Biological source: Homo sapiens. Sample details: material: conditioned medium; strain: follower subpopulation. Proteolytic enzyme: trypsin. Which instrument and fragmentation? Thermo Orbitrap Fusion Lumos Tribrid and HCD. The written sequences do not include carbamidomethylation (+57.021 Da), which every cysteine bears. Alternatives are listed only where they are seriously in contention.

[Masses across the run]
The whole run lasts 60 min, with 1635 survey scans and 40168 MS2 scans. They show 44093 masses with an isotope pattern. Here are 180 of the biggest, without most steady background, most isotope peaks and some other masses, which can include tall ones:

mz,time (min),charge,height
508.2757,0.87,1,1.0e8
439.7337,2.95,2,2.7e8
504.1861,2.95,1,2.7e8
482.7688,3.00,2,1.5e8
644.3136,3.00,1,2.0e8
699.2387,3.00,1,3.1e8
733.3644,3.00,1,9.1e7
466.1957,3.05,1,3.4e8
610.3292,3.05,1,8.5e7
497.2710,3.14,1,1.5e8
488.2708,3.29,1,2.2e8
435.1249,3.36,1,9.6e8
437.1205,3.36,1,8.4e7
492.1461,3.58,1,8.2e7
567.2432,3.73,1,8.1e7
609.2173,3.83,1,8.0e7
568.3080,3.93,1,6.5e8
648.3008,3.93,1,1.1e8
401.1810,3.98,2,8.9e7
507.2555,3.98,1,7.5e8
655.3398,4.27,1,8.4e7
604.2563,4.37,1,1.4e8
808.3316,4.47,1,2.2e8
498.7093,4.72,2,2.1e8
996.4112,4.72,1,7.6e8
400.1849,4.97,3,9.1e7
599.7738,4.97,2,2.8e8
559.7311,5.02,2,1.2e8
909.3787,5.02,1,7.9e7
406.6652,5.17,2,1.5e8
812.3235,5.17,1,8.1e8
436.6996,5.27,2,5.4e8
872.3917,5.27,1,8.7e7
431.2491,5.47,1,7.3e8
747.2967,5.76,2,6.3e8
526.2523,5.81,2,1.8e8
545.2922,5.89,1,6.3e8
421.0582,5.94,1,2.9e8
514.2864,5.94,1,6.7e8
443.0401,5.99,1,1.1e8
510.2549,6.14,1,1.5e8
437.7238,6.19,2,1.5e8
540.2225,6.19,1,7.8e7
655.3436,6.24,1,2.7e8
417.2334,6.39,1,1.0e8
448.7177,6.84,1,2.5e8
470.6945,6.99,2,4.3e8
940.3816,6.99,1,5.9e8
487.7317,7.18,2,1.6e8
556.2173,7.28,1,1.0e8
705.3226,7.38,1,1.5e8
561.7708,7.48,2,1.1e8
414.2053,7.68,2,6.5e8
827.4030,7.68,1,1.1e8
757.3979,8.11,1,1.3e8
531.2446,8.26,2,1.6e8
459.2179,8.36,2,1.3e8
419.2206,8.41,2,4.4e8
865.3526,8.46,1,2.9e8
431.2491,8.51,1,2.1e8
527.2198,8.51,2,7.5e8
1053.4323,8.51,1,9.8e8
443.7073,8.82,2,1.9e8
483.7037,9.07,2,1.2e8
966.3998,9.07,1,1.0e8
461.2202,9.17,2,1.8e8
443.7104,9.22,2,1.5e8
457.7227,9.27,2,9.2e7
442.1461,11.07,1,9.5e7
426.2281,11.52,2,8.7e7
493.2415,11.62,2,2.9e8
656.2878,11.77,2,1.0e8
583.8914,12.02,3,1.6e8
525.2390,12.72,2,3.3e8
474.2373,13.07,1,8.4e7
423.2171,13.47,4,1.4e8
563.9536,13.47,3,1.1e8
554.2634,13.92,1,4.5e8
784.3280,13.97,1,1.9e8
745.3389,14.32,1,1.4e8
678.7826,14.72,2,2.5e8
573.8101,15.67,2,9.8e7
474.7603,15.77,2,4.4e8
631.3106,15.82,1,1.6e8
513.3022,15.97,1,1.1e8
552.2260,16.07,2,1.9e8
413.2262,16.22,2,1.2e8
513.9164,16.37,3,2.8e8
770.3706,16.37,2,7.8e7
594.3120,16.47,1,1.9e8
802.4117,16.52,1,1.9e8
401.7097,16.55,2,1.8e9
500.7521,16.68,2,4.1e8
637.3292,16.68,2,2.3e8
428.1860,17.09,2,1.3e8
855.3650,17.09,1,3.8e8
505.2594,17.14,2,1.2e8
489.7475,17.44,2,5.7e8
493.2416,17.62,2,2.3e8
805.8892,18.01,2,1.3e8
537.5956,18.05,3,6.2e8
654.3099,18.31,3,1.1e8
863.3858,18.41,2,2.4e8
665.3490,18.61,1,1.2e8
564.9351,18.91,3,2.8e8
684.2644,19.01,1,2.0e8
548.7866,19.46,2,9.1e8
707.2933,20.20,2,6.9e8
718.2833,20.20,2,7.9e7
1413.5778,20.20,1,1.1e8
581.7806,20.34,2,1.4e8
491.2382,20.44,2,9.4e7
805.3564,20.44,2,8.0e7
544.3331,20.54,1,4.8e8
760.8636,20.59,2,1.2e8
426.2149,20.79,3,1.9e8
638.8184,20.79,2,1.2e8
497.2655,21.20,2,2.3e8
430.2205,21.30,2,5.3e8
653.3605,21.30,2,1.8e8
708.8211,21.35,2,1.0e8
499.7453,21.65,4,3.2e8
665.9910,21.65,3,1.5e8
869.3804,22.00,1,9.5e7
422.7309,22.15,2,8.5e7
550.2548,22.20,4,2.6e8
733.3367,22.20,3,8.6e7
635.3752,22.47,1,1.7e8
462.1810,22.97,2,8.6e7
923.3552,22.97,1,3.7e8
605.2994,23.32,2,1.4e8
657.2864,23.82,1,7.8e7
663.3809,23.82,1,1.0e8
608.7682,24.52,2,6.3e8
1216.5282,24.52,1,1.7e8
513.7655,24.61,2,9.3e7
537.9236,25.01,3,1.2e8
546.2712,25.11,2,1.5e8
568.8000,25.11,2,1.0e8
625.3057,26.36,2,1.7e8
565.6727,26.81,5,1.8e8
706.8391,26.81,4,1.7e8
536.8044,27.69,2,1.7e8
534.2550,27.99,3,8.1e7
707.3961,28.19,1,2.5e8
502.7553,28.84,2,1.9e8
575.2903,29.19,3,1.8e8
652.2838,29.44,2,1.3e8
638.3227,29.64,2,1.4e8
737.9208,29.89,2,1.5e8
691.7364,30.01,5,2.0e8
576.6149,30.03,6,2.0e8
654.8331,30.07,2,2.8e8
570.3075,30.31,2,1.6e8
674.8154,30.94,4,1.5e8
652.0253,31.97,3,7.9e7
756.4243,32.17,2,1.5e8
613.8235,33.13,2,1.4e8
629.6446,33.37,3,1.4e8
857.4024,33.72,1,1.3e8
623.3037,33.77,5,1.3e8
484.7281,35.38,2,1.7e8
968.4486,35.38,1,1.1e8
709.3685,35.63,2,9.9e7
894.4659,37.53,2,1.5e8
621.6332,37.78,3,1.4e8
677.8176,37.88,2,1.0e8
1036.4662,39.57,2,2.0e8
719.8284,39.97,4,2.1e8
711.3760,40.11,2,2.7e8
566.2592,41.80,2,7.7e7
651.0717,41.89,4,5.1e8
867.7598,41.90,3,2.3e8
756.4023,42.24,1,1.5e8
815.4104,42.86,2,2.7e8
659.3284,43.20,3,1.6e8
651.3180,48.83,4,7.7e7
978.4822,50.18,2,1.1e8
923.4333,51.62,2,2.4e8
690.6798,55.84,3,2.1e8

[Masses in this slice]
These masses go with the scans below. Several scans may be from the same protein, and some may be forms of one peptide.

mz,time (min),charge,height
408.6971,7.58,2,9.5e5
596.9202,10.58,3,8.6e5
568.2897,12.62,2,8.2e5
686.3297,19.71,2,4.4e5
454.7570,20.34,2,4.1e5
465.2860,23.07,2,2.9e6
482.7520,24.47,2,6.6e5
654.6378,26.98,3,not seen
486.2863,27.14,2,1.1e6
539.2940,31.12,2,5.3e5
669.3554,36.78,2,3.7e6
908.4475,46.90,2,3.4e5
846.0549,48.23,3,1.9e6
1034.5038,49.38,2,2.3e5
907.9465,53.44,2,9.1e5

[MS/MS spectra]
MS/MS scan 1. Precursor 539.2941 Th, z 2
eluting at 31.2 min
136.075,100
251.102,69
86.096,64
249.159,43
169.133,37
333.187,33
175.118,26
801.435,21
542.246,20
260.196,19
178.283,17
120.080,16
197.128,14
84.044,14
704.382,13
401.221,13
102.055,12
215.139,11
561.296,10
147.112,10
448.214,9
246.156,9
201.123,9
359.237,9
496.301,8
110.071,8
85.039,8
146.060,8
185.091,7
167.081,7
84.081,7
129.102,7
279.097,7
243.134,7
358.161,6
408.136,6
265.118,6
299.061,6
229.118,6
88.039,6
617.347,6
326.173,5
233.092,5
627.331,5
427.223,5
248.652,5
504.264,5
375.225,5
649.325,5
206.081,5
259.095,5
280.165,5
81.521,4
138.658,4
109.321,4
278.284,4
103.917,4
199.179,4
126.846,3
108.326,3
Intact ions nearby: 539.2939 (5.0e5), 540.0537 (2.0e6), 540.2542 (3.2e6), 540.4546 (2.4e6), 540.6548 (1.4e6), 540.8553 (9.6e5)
What each peak is:
m/z 147.112: y1 +K
m/z 260.196: y2 +L
m/z 375.225: y3 +D
m/z 504.264: y4 +E
m/z 617.347: y5 +L
m/z 704.382: y6 +S
m/z 801.435: y7 +P
m/z 401.221: y7++
m/z 129.102: y1-H2O
m/z 249.159: a2
m/z 358.161: int LED
m/z 542.246: int PSLED
m/z 84.044: E-H2O immonium
m/z 84.081: K-NH3 immonium
m/z 86.096: L/I immonium
m/z 88.039: D immonium
m/z 102.055: E immonium
m/z 136.075: Y immonium
Shortlist: {"LYPSLEDLK": 0.98}
Source protein: Syntenin-1 (SDCBP, O00560) (or a close relative)

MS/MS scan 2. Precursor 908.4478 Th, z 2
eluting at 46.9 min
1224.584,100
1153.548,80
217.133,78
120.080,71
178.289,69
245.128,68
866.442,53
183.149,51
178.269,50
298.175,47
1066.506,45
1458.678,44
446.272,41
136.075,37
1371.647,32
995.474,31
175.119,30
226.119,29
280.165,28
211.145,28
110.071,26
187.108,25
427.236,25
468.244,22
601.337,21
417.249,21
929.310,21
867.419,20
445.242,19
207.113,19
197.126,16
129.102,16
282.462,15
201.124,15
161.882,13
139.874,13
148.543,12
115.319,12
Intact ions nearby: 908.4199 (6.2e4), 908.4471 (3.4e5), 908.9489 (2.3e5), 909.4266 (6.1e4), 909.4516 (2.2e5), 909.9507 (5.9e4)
What each peak is:
m/z 175.119: y1 +R
m/z 446.272: y4 +ALS
m/z 866.442: y7 +YQE
m/z 995.474: y8 +E
m/z 1066.506: y9 +A
m/z 1153.548: y10 +S
m/z 1224.584: y11 +A
m/z 1371.647: y12 +F
m/z 1458.678: y13 +S
m/z 245.128: b2 +FP
m/z 445.242: b4 +LS
m/z 427.236: b4-H2O
m/z 217.133: a2
m/z 417.249: a4
m/z 183.149: int PL-CO
m/z 201.124: int LS
m/z 211.145: int PL
m/z 280.165: int PLS-H2O
m/z 298.175: int PLS
m/z 120.080: F immonium
m/z 136.075: Y immonium
Shortlist: {"FPLSFASAEYQEALSR": 0.99}
Source protein: N-acetylgalactosamine-6-sulfatase (GALNS, P34059)

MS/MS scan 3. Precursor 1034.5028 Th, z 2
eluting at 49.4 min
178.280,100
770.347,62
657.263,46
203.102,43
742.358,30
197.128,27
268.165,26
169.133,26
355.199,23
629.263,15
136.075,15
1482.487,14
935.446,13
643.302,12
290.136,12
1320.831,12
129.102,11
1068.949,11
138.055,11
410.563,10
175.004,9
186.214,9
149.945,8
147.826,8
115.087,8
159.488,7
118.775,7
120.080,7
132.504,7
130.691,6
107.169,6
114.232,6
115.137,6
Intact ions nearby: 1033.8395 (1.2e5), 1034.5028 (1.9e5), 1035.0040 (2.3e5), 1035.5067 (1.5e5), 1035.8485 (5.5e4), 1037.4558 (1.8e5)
What each peak is:
m/z 203.102: y2 +PS
m/z 290.136: y3 +S
m/z 657.263: b5
m/z 770.347: b6 +I
m/z 268.165: int PVA
m/z 355.199: int PVAS
m/z 120.080: F immonium
Shortlist: {"FNEEHIPDSPFVVPVASPS": 0.60, "none of these": 0.40}
Source protein: Filamin-A (FLNA, P21333), if the peptide is right

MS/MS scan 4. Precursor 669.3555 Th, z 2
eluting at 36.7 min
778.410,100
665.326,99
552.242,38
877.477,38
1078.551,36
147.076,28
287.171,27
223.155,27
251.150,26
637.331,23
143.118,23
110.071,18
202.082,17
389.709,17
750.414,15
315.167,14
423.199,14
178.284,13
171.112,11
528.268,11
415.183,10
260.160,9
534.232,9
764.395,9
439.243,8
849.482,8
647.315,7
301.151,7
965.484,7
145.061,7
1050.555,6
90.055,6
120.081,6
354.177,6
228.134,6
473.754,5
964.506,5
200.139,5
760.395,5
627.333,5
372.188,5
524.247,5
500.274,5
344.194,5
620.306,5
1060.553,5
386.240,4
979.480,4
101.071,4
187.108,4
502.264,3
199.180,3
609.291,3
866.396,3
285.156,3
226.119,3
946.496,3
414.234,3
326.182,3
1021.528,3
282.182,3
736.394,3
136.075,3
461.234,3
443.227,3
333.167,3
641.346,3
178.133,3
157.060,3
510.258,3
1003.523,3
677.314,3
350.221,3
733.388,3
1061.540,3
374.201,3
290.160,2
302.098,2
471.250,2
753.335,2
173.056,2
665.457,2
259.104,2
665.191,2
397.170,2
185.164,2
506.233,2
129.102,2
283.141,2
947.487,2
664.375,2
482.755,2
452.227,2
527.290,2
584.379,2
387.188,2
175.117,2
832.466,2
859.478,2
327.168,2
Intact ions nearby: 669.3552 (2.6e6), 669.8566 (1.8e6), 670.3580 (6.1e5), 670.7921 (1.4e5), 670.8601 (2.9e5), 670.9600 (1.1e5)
What each peak is: -
Shortlist: unidentified

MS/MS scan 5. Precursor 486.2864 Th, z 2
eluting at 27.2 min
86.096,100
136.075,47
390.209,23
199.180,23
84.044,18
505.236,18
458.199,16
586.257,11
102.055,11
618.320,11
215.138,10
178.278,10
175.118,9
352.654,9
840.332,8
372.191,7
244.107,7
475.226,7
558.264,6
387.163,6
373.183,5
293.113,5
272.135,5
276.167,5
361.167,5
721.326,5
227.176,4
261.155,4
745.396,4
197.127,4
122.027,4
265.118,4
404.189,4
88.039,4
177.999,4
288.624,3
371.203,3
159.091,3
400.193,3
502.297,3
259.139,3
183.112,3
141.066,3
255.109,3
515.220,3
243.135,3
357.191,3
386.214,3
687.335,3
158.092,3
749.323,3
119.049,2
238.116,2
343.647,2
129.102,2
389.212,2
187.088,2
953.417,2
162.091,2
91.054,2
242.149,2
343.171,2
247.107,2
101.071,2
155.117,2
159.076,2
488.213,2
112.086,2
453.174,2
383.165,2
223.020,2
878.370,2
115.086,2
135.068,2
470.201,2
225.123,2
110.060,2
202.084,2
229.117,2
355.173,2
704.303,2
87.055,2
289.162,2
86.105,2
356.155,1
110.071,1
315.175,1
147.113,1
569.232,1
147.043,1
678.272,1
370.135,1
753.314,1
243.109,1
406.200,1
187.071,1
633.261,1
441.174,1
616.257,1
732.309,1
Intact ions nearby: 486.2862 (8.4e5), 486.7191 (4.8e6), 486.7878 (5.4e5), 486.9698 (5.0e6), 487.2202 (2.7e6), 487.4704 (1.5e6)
What each peak is:
m/z 147.113: y1 +K
m/z 261.155: y2 +N
m/z 389.212: y3 +Q
m/z 502.297: y4 +I
m/z 745.396: y6 +GW
m/z 227.176: b2 +LL
m/z 129.102: y1-H2O
m/z 371.203: y3-H2O
m/z 372.191: y3-NH3
m/z 199.180: a2
m/z 357.191: int LGW
m/z 84.044: Q-NH3 immonium
m/z 86.096: L/I immonium
m/z 87.055: N immonium
m/z 101.071: Q immonium
m/z 159.091: W immonium
Shortlist: {"LLGWIQNK": 0.55, "none of these": 0.45}
Source protein: Filamin-A (FLNA, P21333) (or a close relative), if the peptide is right

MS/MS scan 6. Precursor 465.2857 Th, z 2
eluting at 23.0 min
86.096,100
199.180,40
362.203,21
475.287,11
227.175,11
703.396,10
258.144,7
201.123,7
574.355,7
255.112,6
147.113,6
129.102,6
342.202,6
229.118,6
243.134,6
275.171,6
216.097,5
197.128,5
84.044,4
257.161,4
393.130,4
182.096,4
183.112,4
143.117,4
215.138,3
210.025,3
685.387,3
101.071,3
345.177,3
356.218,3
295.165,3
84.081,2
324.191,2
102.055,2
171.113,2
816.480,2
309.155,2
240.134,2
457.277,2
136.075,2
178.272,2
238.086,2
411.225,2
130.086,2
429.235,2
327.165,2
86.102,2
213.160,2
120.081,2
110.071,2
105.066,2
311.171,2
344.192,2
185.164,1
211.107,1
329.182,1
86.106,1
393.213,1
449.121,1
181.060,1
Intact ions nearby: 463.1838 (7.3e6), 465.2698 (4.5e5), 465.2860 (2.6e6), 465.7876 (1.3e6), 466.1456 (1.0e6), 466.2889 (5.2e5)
What each peak is:
m/z 147.113: y1 +K
m/z 275.171: y2 +Q
m/z 362.203: y3 +S
m/z 475.287: y4 +L
m/z 574.355: y5 +V
m/z 703.396: y6 +E
m/z 816.480: y7 +L
m/z 227.175: b2 +LL
m/z 356.218: b3 +E
m/z 129.102: y1-H2O
m/z 130.086: y1-NH3
m/z 257.161: y2-H2O
m/z 258.144: y2-NH3
m/z 344.192: y3-H2O
m/z 345.177: y3-NH3
m/z 457.277: y4-H2O
m/z 685.387: y6-H2O
m/z 199.180: a2
m/z 183.112: int LS-H2O
m/z 185.164: int VL-CO
m/z 201.123: int LS
m/z 211.107: int EV-H2O
m/z 213.160: int VL
m/z 215.138: int LE-CO
m/z 216.097: int SQ
m/z 229.118: int EV
m/z 243.134: int LE
m/z 311.171: int LSQ-H2O
m/z 324.191: int LEV-H2O
m/z 329.182: int LSQ
m/z 342.202: int LEV
m/z 429.235: int EVLS
m/z 84.044: E-H2O immonium
m/z 84.081: K-NH3 immonium
m/z 86.096: L/I immonium
m/z 101.071: Q immonium
m/z 102.055: E immonium
Shortlist: {"LLEVLSQK": 0.99}
Source protein: Filamin-A (FLNA, P21333) (or a close relative)

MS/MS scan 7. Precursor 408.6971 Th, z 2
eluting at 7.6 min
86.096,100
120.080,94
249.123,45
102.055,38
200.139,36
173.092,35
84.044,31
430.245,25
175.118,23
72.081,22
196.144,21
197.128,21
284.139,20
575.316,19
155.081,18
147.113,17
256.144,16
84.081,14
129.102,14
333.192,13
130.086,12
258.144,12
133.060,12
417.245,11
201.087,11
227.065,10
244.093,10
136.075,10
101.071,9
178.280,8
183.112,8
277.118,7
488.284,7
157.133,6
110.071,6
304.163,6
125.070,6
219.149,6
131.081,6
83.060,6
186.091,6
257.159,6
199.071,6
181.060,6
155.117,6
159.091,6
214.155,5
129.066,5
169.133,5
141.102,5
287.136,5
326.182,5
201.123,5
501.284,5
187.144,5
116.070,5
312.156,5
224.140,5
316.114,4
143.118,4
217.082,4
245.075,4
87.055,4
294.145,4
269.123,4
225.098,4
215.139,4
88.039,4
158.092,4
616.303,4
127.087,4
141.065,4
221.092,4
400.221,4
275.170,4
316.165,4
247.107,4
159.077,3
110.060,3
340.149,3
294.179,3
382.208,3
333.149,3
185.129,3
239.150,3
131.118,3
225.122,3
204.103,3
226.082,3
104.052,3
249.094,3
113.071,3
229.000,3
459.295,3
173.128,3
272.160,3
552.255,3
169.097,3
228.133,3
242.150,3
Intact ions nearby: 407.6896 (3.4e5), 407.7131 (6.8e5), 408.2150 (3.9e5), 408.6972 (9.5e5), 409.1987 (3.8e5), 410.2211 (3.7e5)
What each peak is:
m/z 147.113: y1 +K
m/z 333.192: y2 +W
m/z 430.245: y3 +P
m/z 501.284: y4 +A
m/z 616.303: y5 +D
m/z 201.087: b2 +AE
m/z 316.114: b3 +D
m/z 129.102: y1-H2O
m/z 130.086: y1-NH3
m/z 316.165: y2-NH3
m/z 173.092: a2
m/z 84.044: E-H2O immonium
m/z 84.081: K-NH3 immonium
m/z 88.039: D immonium
m/z 102.055: E immonium
m/z 159.091: W immonium
Shortlist: {"AEDAPWK": 0.55, "none of these": 0.45}
Source protein: Filamin-A (FLNA, P21333) (or a close relative), if the peptide is right

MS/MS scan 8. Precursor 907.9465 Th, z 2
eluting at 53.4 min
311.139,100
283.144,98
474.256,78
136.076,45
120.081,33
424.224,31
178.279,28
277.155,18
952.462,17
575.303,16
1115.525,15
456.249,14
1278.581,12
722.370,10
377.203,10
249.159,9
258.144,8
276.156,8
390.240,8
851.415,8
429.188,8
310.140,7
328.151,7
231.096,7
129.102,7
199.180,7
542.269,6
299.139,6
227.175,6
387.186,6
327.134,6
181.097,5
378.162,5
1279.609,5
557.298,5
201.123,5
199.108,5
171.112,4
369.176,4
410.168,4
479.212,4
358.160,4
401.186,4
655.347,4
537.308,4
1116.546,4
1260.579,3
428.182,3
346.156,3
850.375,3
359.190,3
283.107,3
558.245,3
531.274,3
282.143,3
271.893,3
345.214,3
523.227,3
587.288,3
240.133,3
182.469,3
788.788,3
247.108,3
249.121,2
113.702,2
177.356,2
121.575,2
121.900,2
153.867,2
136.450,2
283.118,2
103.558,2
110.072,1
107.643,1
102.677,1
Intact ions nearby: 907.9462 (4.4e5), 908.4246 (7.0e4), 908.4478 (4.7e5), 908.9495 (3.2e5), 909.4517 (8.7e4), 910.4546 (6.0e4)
What each peak is:
m/z 276.156: y2 +EK
m/z 377.203: y3 +T
m/z 474.256: y4 +P
m/z 575.303: y5 +T
m/z 722.370: y6 +F
m/z 851.415: y7 +E
m/z 952.462: y8 +T
m/z 1115.525: y9 +Y
m/z 1278.581: y10 +Y
m/z 311.139: b2 +FY
m/z 424.224: b3 +L
m/z 537.308: b4 +L
m/z 129.102: y1-H2O
m/z 258.144: y2-H2O
m/z 359.190: y3-H2O
m/z 456.249: y4-H2O
m/z 557.298: y5-H2O
m/z 1260.579: y10-H2O
m/z 283.144: a2
m/z 171.112: int TP-CO
m/z 181.097: int TP-H2O
m/z 199.108: int TP
m/z 199.180: int LL-CO
m/z 227.175: int LL
m/z 231.096: int TE
m/z 249.121: int FT
m/z 249.159: int YL-CO
m/z 277.155: int YL
m/z 299.139: int YY-CO
m/z 310.140: int PTE-H2O
m/z 327.134: int YY
m/z 328.151: int PTE
m/z 390.240: int YLL
m/z 410.168: int YYT-H2O
m/z 428.182: int YYT
m/z 479.212: int TEFT
m/z 120.081: F immonium
m/z 136.076: Y immonium
Shortlist: {"FYLLYYTEFTPTEK": 0.99}
Source protein: Beta-2-microglobulin (B2M, P61769)

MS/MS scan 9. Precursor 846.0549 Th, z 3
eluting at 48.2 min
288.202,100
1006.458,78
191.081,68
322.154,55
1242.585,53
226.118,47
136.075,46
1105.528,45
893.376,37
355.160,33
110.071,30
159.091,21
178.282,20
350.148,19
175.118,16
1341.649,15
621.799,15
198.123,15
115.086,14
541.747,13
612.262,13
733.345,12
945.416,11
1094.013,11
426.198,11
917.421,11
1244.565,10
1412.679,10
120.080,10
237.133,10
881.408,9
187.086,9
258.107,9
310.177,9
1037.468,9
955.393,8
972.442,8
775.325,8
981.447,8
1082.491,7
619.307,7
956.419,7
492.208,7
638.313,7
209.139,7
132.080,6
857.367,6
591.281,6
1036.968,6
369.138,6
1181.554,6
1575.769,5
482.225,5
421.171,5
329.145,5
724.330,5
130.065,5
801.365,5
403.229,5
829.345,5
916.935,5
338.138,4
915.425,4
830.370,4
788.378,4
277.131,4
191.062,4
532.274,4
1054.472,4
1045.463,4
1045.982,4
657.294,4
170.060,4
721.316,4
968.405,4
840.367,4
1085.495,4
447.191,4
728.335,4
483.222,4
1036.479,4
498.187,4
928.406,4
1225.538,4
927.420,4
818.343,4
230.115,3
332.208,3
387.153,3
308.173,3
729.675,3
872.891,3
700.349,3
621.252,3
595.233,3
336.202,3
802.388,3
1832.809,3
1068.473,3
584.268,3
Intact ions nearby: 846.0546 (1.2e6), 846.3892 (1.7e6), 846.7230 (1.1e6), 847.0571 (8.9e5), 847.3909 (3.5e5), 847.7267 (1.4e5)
What each peak is:
m/z 175.118: y1 +R
m/z 288.202: y2 +I
m/z 403.229: y3 +D
m/z 532.274: y4 +E
m/z 619.307: y5 +S
m/z 733.345: y6 +N
m/z 893.376: y7 +C
m/z 447.191: y7++
m/z 1006.458: y8 +L
m/z 1105.528: y9 +V
m/z 1242.585: y10 +H
m/z 621.799: y10++
m/z 1341.649: y11 +V
m/z 1412.679: y12 +A
m/z 1575.769: y13 +Y
m/z 788.378: y13++
m/z 881.408: y15++ +GE
m/z 916.935: y16++ +A
m/z 981.447: y17++ +E
m/z 1094.013: y19++ +PQ
m/z 729.675: y19+++
m/z 350.148: b2 +YW
m/z 872.891: y15-NH3++
m/z 972.442: y17-H2O++
m/z 1036.479: y18-H2O++
m/z 1036.968: y18-NH3++
m/z 1085.495: y19-NH3++
m/z 322.154: a2
m/z 840.367: precursor-NH3+++
m/z 198.123: int PQ-CO
m/z 209.139: int VH-CO
m/z 226.118: int PQ
m/z 230.115: int QE-CO
m/z 237.133: int VH
m/z 258.107: int QE
m/z 308.173: int AVH
m/z 329.145: int QEA
m/z 336.202: int VHV
m/z 355.160: int PQE
m/z 387.153: int EAGE
m/z 421.171: int AGEY
m/z 426.198: int PQEA
m/z 483.222: int PQEAG
m/z 612.262: int PQEAGE
m/z 110.071: H immonium
m/z 136.075: Y immonium
m/z 159.091: W immonium
m/z 1037.468: y18-NH3++ M+1
Shortlist: {"YWPQEAGEYAVHVLCNSEDIR": 0.99}
Source protein: Filamin-A (FLNA, P21333)

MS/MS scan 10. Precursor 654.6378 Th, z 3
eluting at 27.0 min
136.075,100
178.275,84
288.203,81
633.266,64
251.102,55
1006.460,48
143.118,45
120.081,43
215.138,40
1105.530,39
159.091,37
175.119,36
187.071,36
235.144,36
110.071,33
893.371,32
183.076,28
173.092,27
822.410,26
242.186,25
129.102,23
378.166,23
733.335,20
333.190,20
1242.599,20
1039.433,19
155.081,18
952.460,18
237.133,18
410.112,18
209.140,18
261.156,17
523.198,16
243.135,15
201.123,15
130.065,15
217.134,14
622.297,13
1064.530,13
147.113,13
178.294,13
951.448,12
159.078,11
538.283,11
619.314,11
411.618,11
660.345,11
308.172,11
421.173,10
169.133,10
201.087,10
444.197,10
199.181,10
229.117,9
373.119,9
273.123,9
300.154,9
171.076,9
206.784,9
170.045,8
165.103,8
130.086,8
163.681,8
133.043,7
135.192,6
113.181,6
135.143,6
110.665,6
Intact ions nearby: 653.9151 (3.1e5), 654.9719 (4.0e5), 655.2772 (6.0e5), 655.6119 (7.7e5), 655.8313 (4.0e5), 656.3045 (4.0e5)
Compared with scan 9, the neutral mass is about 574.25 Da lighter. Recurring here: that scan's y1, y2, y7, y8, y9 and y10.
What each peak is:
m/z 175.119: y1 +R
m/z 288.203: y2 +I
m/z 893.371: y7
m/z 1006.460: y8 +L
m/z 1105.530: y9 +V
m/z 1242.599: y10 +H
m/z 201.087: b2 +EA
m/z 183.076: b2-H2O
m/z 173.092: a2
m/z 308.172: int AVH
m/z 421.173: int AGEY
m/z 110.071: H immonium
m/z 133.043: C(cam) immonium
m/z 136.075: Y immonium
Shortlist: {"EAGEYAVHVLCNSEDIR": 0.99}
Source protein: Filamin-A (FLNA, P21333)

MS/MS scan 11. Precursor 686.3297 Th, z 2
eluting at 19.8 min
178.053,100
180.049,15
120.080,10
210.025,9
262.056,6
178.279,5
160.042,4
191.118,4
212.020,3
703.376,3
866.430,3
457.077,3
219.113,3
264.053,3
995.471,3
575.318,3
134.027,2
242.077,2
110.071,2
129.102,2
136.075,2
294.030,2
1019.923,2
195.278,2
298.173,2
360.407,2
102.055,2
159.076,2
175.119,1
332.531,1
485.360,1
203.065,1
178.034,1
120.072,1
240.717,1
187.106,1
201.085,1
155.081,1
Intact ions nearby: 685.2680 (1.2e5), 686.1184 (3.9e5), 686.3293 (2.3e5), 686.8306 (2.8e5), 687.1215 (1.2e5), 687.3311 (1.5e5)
Against scan 2, the neutral mass is about 444.24 Da lighter. Shared peaks include scan 2's y1, y7 and y8.
What each peak is:
m/z 175.119: y1 +R
m/z 575.318: y5
m/z 703.376: y6 +Q
m/z 866.430: y7 +Y
m/z 995.471: y8 +E
m/z 219.113: b2 +FA
m/z 191.118: a2
m/z 102.055: E immonium
m/z 120.080: F immonium
m/z 136.075: Y immonium
Shortlist: {"FASAEYQEALSR": 0.90}
Source protein: N-acetylgalactosamine-6-sulfatase (GALNS, P34059)

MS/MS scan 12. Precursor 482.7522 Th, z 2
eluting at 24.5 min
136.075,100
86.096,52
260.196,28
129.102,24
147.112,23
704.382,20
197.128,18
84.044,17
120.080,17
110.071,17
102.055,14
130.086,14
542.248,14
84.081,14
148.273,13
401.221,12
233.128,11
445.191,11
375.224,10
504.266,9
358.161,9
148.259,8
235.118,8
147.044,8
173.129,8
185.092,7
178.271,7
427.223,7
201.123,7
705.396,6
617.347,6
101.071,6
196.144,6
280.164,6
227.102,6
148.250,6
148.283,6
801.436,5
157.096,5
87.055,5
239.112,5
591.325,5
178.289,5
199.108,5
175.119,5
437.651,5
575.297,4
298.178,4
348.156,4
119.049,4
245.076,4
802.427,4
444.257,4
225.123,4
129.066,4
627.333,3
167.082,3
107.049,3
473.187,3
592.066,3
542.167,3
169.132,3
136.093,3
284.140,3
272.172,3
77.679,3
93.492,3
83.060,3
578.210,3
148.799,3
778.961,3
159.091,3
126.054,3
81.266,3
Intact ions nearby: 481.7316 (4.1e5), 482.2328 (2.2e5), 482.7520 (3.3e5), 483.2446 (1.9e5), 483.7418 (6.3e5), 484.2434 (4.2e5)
Compared with scan 1, this peptide measures about 113.08 Da lighter. Shared peaks include scan 1's y1, y2, y3, y4, y5, y6, y7 and y7++.
What each peak is:
m/z 147.112: y1 +K
m/z 260.196: y2 +L
m/z 375.224: y3 +D
m/z 504.266: y4 +E
m/z 617.347: y5 +L
m/z 704.382: y6 +S
m/z 801.436: y7 +P
m/z 401.221: y7++
m/z 348.156: b3 +YPS
m/z 129.102: y1-H2O
m/z 130.086: y1-NH3
m/z 233.128: a2
m/z 157.096: int PS-CO
m/z 167.082: int PS-H2O
m/z 173.129: int SL-CO
m/z 185.092: int PS
m/z 201.123: int SL
m/z 245.076: int ED
m/z 280.164: int PSL-H2O
m/z 298.178: int PSL
m/z 358.161: int LED
m/z 445.191: int SLED
m/z 542.248: int PSLED
m/z 84.044: E-H2O immonium
m/z 84.081: K-NH3 immonium
m/z 86.096: L/I immonium
m/z 102.055: E immonium
m/z 136.075: Y immonium
Shortlist: {"YPSLEDLK": 0.99}
Source protein: Syntenin-1 (SDCBP, O00560) (or a close relative)

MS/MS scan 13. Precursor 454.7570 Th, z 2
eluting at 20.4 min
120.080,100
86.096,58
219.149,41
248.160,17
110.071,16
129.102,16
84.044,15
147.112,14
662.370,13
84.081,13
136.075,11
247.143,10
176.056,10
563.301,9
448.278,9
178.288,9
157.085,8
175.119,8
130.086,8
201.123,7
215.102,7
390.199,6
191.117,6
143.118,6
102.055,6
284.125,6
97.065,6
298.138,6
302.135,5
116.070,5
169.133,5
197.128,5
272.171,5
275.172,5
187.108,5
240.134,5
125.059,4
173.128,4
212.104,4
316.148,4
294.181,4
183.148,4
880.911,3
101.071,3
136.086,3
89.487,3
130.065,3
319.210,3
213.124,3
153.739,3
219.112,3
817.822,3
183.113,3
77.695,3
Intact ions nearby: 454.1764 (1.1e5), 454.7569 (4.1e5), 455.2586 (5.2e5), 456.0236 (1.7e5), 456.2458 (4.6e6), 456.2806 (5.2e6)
What each peak is:
m/z 147.112: y1 +K
m/z 248.160: y2 +T
m/z 448.278: y4 +SL
m/z 563.301: y5 +D
m/z 662.370: y6 +V
m/z 247.143: b2 +VF
m/z 129.102: y1-H2O
m/z 130.086: y1-NH3
m/z 219.149: a2
m/z 173.128: int SL-CO
m/z 183.113: int SL-H2O
m/z 187.108: int VD-CO
m/z 201.123: int SL
m/z 215.102: int VD
m/z 284.125: int VDS-H2O
m/z 298.138: int DSL-H2O
m/z 302.135: int VDS
m/z 316.148: int DSL
m/z 84.081: K-NH3 immonium
m/z 86.096: L/I immonium
m/z 120.080: F immonium
Shortlist: {"VFVDSLTK": 0.98}
Source protein: Filamin-A (FLNA, P21333)

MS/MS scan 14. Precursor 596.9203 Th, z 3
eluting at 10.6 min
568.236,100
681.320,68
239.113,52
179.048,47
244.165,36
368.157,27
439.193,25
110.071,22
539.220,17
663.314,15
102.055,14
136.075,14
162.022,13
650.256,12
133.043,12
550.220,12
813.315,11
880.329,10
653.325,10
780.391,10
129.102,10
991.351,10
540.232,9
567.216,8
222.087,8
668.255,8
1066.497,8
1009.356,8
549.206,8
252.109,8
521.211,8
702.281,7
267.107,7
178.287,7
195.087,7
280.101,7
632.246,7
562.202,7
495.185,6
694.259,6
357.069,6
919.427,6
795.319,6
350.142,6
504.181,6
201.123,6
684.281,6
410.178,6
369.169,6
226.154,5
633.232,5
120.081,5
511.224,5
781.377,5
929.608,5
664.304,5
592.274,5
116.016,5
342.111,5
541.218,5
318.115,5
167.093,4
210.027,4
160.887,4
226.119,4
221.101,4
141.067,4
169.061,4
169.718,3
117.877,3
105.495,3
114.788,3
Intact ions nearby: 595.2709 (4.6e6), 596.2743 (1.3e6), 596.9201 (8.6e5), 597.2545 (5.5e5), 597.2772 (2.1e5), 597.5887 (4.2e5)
What each peak is:
m/z 179.048: y1 +C
m/z 342.111: y2 +Y
m/z 694.259: y5 +NHT
m/z 880.329: y7 +GE
m/z 239.113: b2 +TH
m/z 368.157: b3 +E
m/z 439.193: b4 +A
m/z 568.236: b5 +E
m/z 681.320: b6 +I
m/z 780.391: b7 +V
m/z 562.202: y4-H2O
m/z 991.351: y8-H2O
m/z 221.101: b2-H2O
m/z 350.142: b3-H2O
m/z 550.220: b5-H2O
m/z 663.314: b6-H2O
m/z 653.325: a6
m/z 252.109: int NH
m/z 267.107: int HE
m/z 102.055: E immonium
m/z 110.071: H immonium
m/z 133.043: C(cam) immonium
m/z 136.075: Y immonium
Shortlist: {"THEAEIVEGENHTYC": 0.99}
Source protein: Filamin-A (FLNA, P21333)

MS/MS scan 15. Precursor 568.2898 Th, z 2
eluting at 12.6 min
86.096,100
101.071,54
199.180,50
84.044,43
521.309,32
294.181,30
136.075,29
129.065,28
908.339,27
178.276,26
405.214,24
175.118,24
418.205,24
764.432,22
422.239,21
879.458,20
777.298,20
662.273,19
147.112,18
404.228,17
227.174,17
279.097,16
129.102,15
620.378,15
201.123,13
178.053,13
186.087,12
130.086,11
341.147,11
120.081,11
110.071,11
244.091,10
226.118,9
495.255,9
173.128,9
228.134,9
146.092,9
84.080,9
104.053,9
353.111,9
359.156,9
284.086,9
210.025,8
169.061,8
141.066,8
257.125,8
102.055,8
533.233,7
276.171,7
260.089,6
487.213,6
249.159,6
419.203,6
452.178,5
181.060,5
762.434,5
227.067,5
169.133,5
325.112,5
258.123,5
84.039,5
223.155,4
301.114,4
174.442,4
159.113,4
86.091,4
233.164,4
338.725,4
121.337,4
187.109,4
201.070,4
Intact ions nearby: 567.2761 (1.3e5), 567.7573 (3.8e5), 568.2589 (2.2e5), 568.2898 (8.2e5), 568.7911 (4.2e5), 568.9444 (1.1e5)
What each peak is:
m/z 147.112: y1 +K
m/z 294.181: y2 +F
m/z 422.239: y3 +Q
m/z 521.309: y4 +V
m/z 620.378: y5 +V
m/z 764.432: y7 +GS
m/z 879.458: y8 +D
m/z 129.065: b2 +AG
m/z 257.125: b3 +Q
m/z 129.102: y1-H2O
m/z 130.086: y1-NH3
m/z 276.171: y2-H2O
m/z 404.228: y3-H2O
m/z 405.214: y3-NH3
m/z 495.255: y9-H2O++
m/z 101.071: a2
m/z 260.089: int DGS
m/z 301.114: int GQD
m/z 359.156: int DGSV
m/z 84.044: Q-NH3 immonium
m/z 84.080: K-NH3 immonium
m/z 120.081: F immonium
Shortlist: {"AGQDGSVVQFK": 0.99}
Source protein: Small ubiquitin-related modifier 3 (SUMO3, P55854) (or a close relative)

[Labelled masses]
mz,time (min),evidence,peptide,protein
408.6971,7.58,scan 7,AEDAPWK (uncertain),"FLNA (or a close relative), if the peptide is right"
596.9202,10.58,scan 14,THEAEIVEGENHTYC,FLNA
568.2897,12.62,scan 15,AGQDGSVVQFK,SUMO3 (or a close relative)
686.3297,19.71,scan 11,FASAEYQEALSR,GALNS
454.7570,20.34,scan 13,VFVDSLTK,FLNA
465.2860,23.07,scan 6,LLEVLSQK,FLNA (or a close relative)
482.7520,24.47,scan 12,YPSLEDLK,SDCBP (or a close relative)
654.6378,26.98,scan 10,EAGEYAVHVLCNSEDIR,FLNA
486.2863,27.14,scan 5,LLGWIQNK (uncertain),"FLNA (or a close relative), if the peptide is right"
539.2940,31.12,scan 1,LYPSLEDLK,SDCBP (or a close relative)
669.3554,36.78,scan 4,unknown,-
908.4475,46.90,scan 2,FPLSFASAEYQEALSR,GALNS
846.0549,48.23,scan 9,YWPQEAGEYAVHVLCNSEDIR,FLNA
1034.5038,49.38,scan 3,FNEEHIPDSPFVVPVASPS (uncertain),"FLNA, if the peptide is right"
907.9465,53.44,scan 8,FYLLYYTEFTPTEK,B2M

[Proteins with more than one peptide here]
- Scans 1 and 12: 2 peptides of Syntenin-1 (SDCBP, O00560). These scans cover residues 3-11 of its 298 residues. Each could also come from a close relative.
- Scans 2 and 11: 2 peptides of N-acetylgalactosamine-6-sulfatase (GALNS, P34059). These scans cover residues 452-467 of its 522 residues.
- Scans 6, 9, 10, 13 and 14: 5 peptides of Filamin-A (FLNA, P21333). These scans cover residues 80-87, 635-655, 2185-2199 and 2533-2540 of its 2647 residues. 1 of the peptides could also come from a close relative. Scans 3, 5 and 7 may belong here too.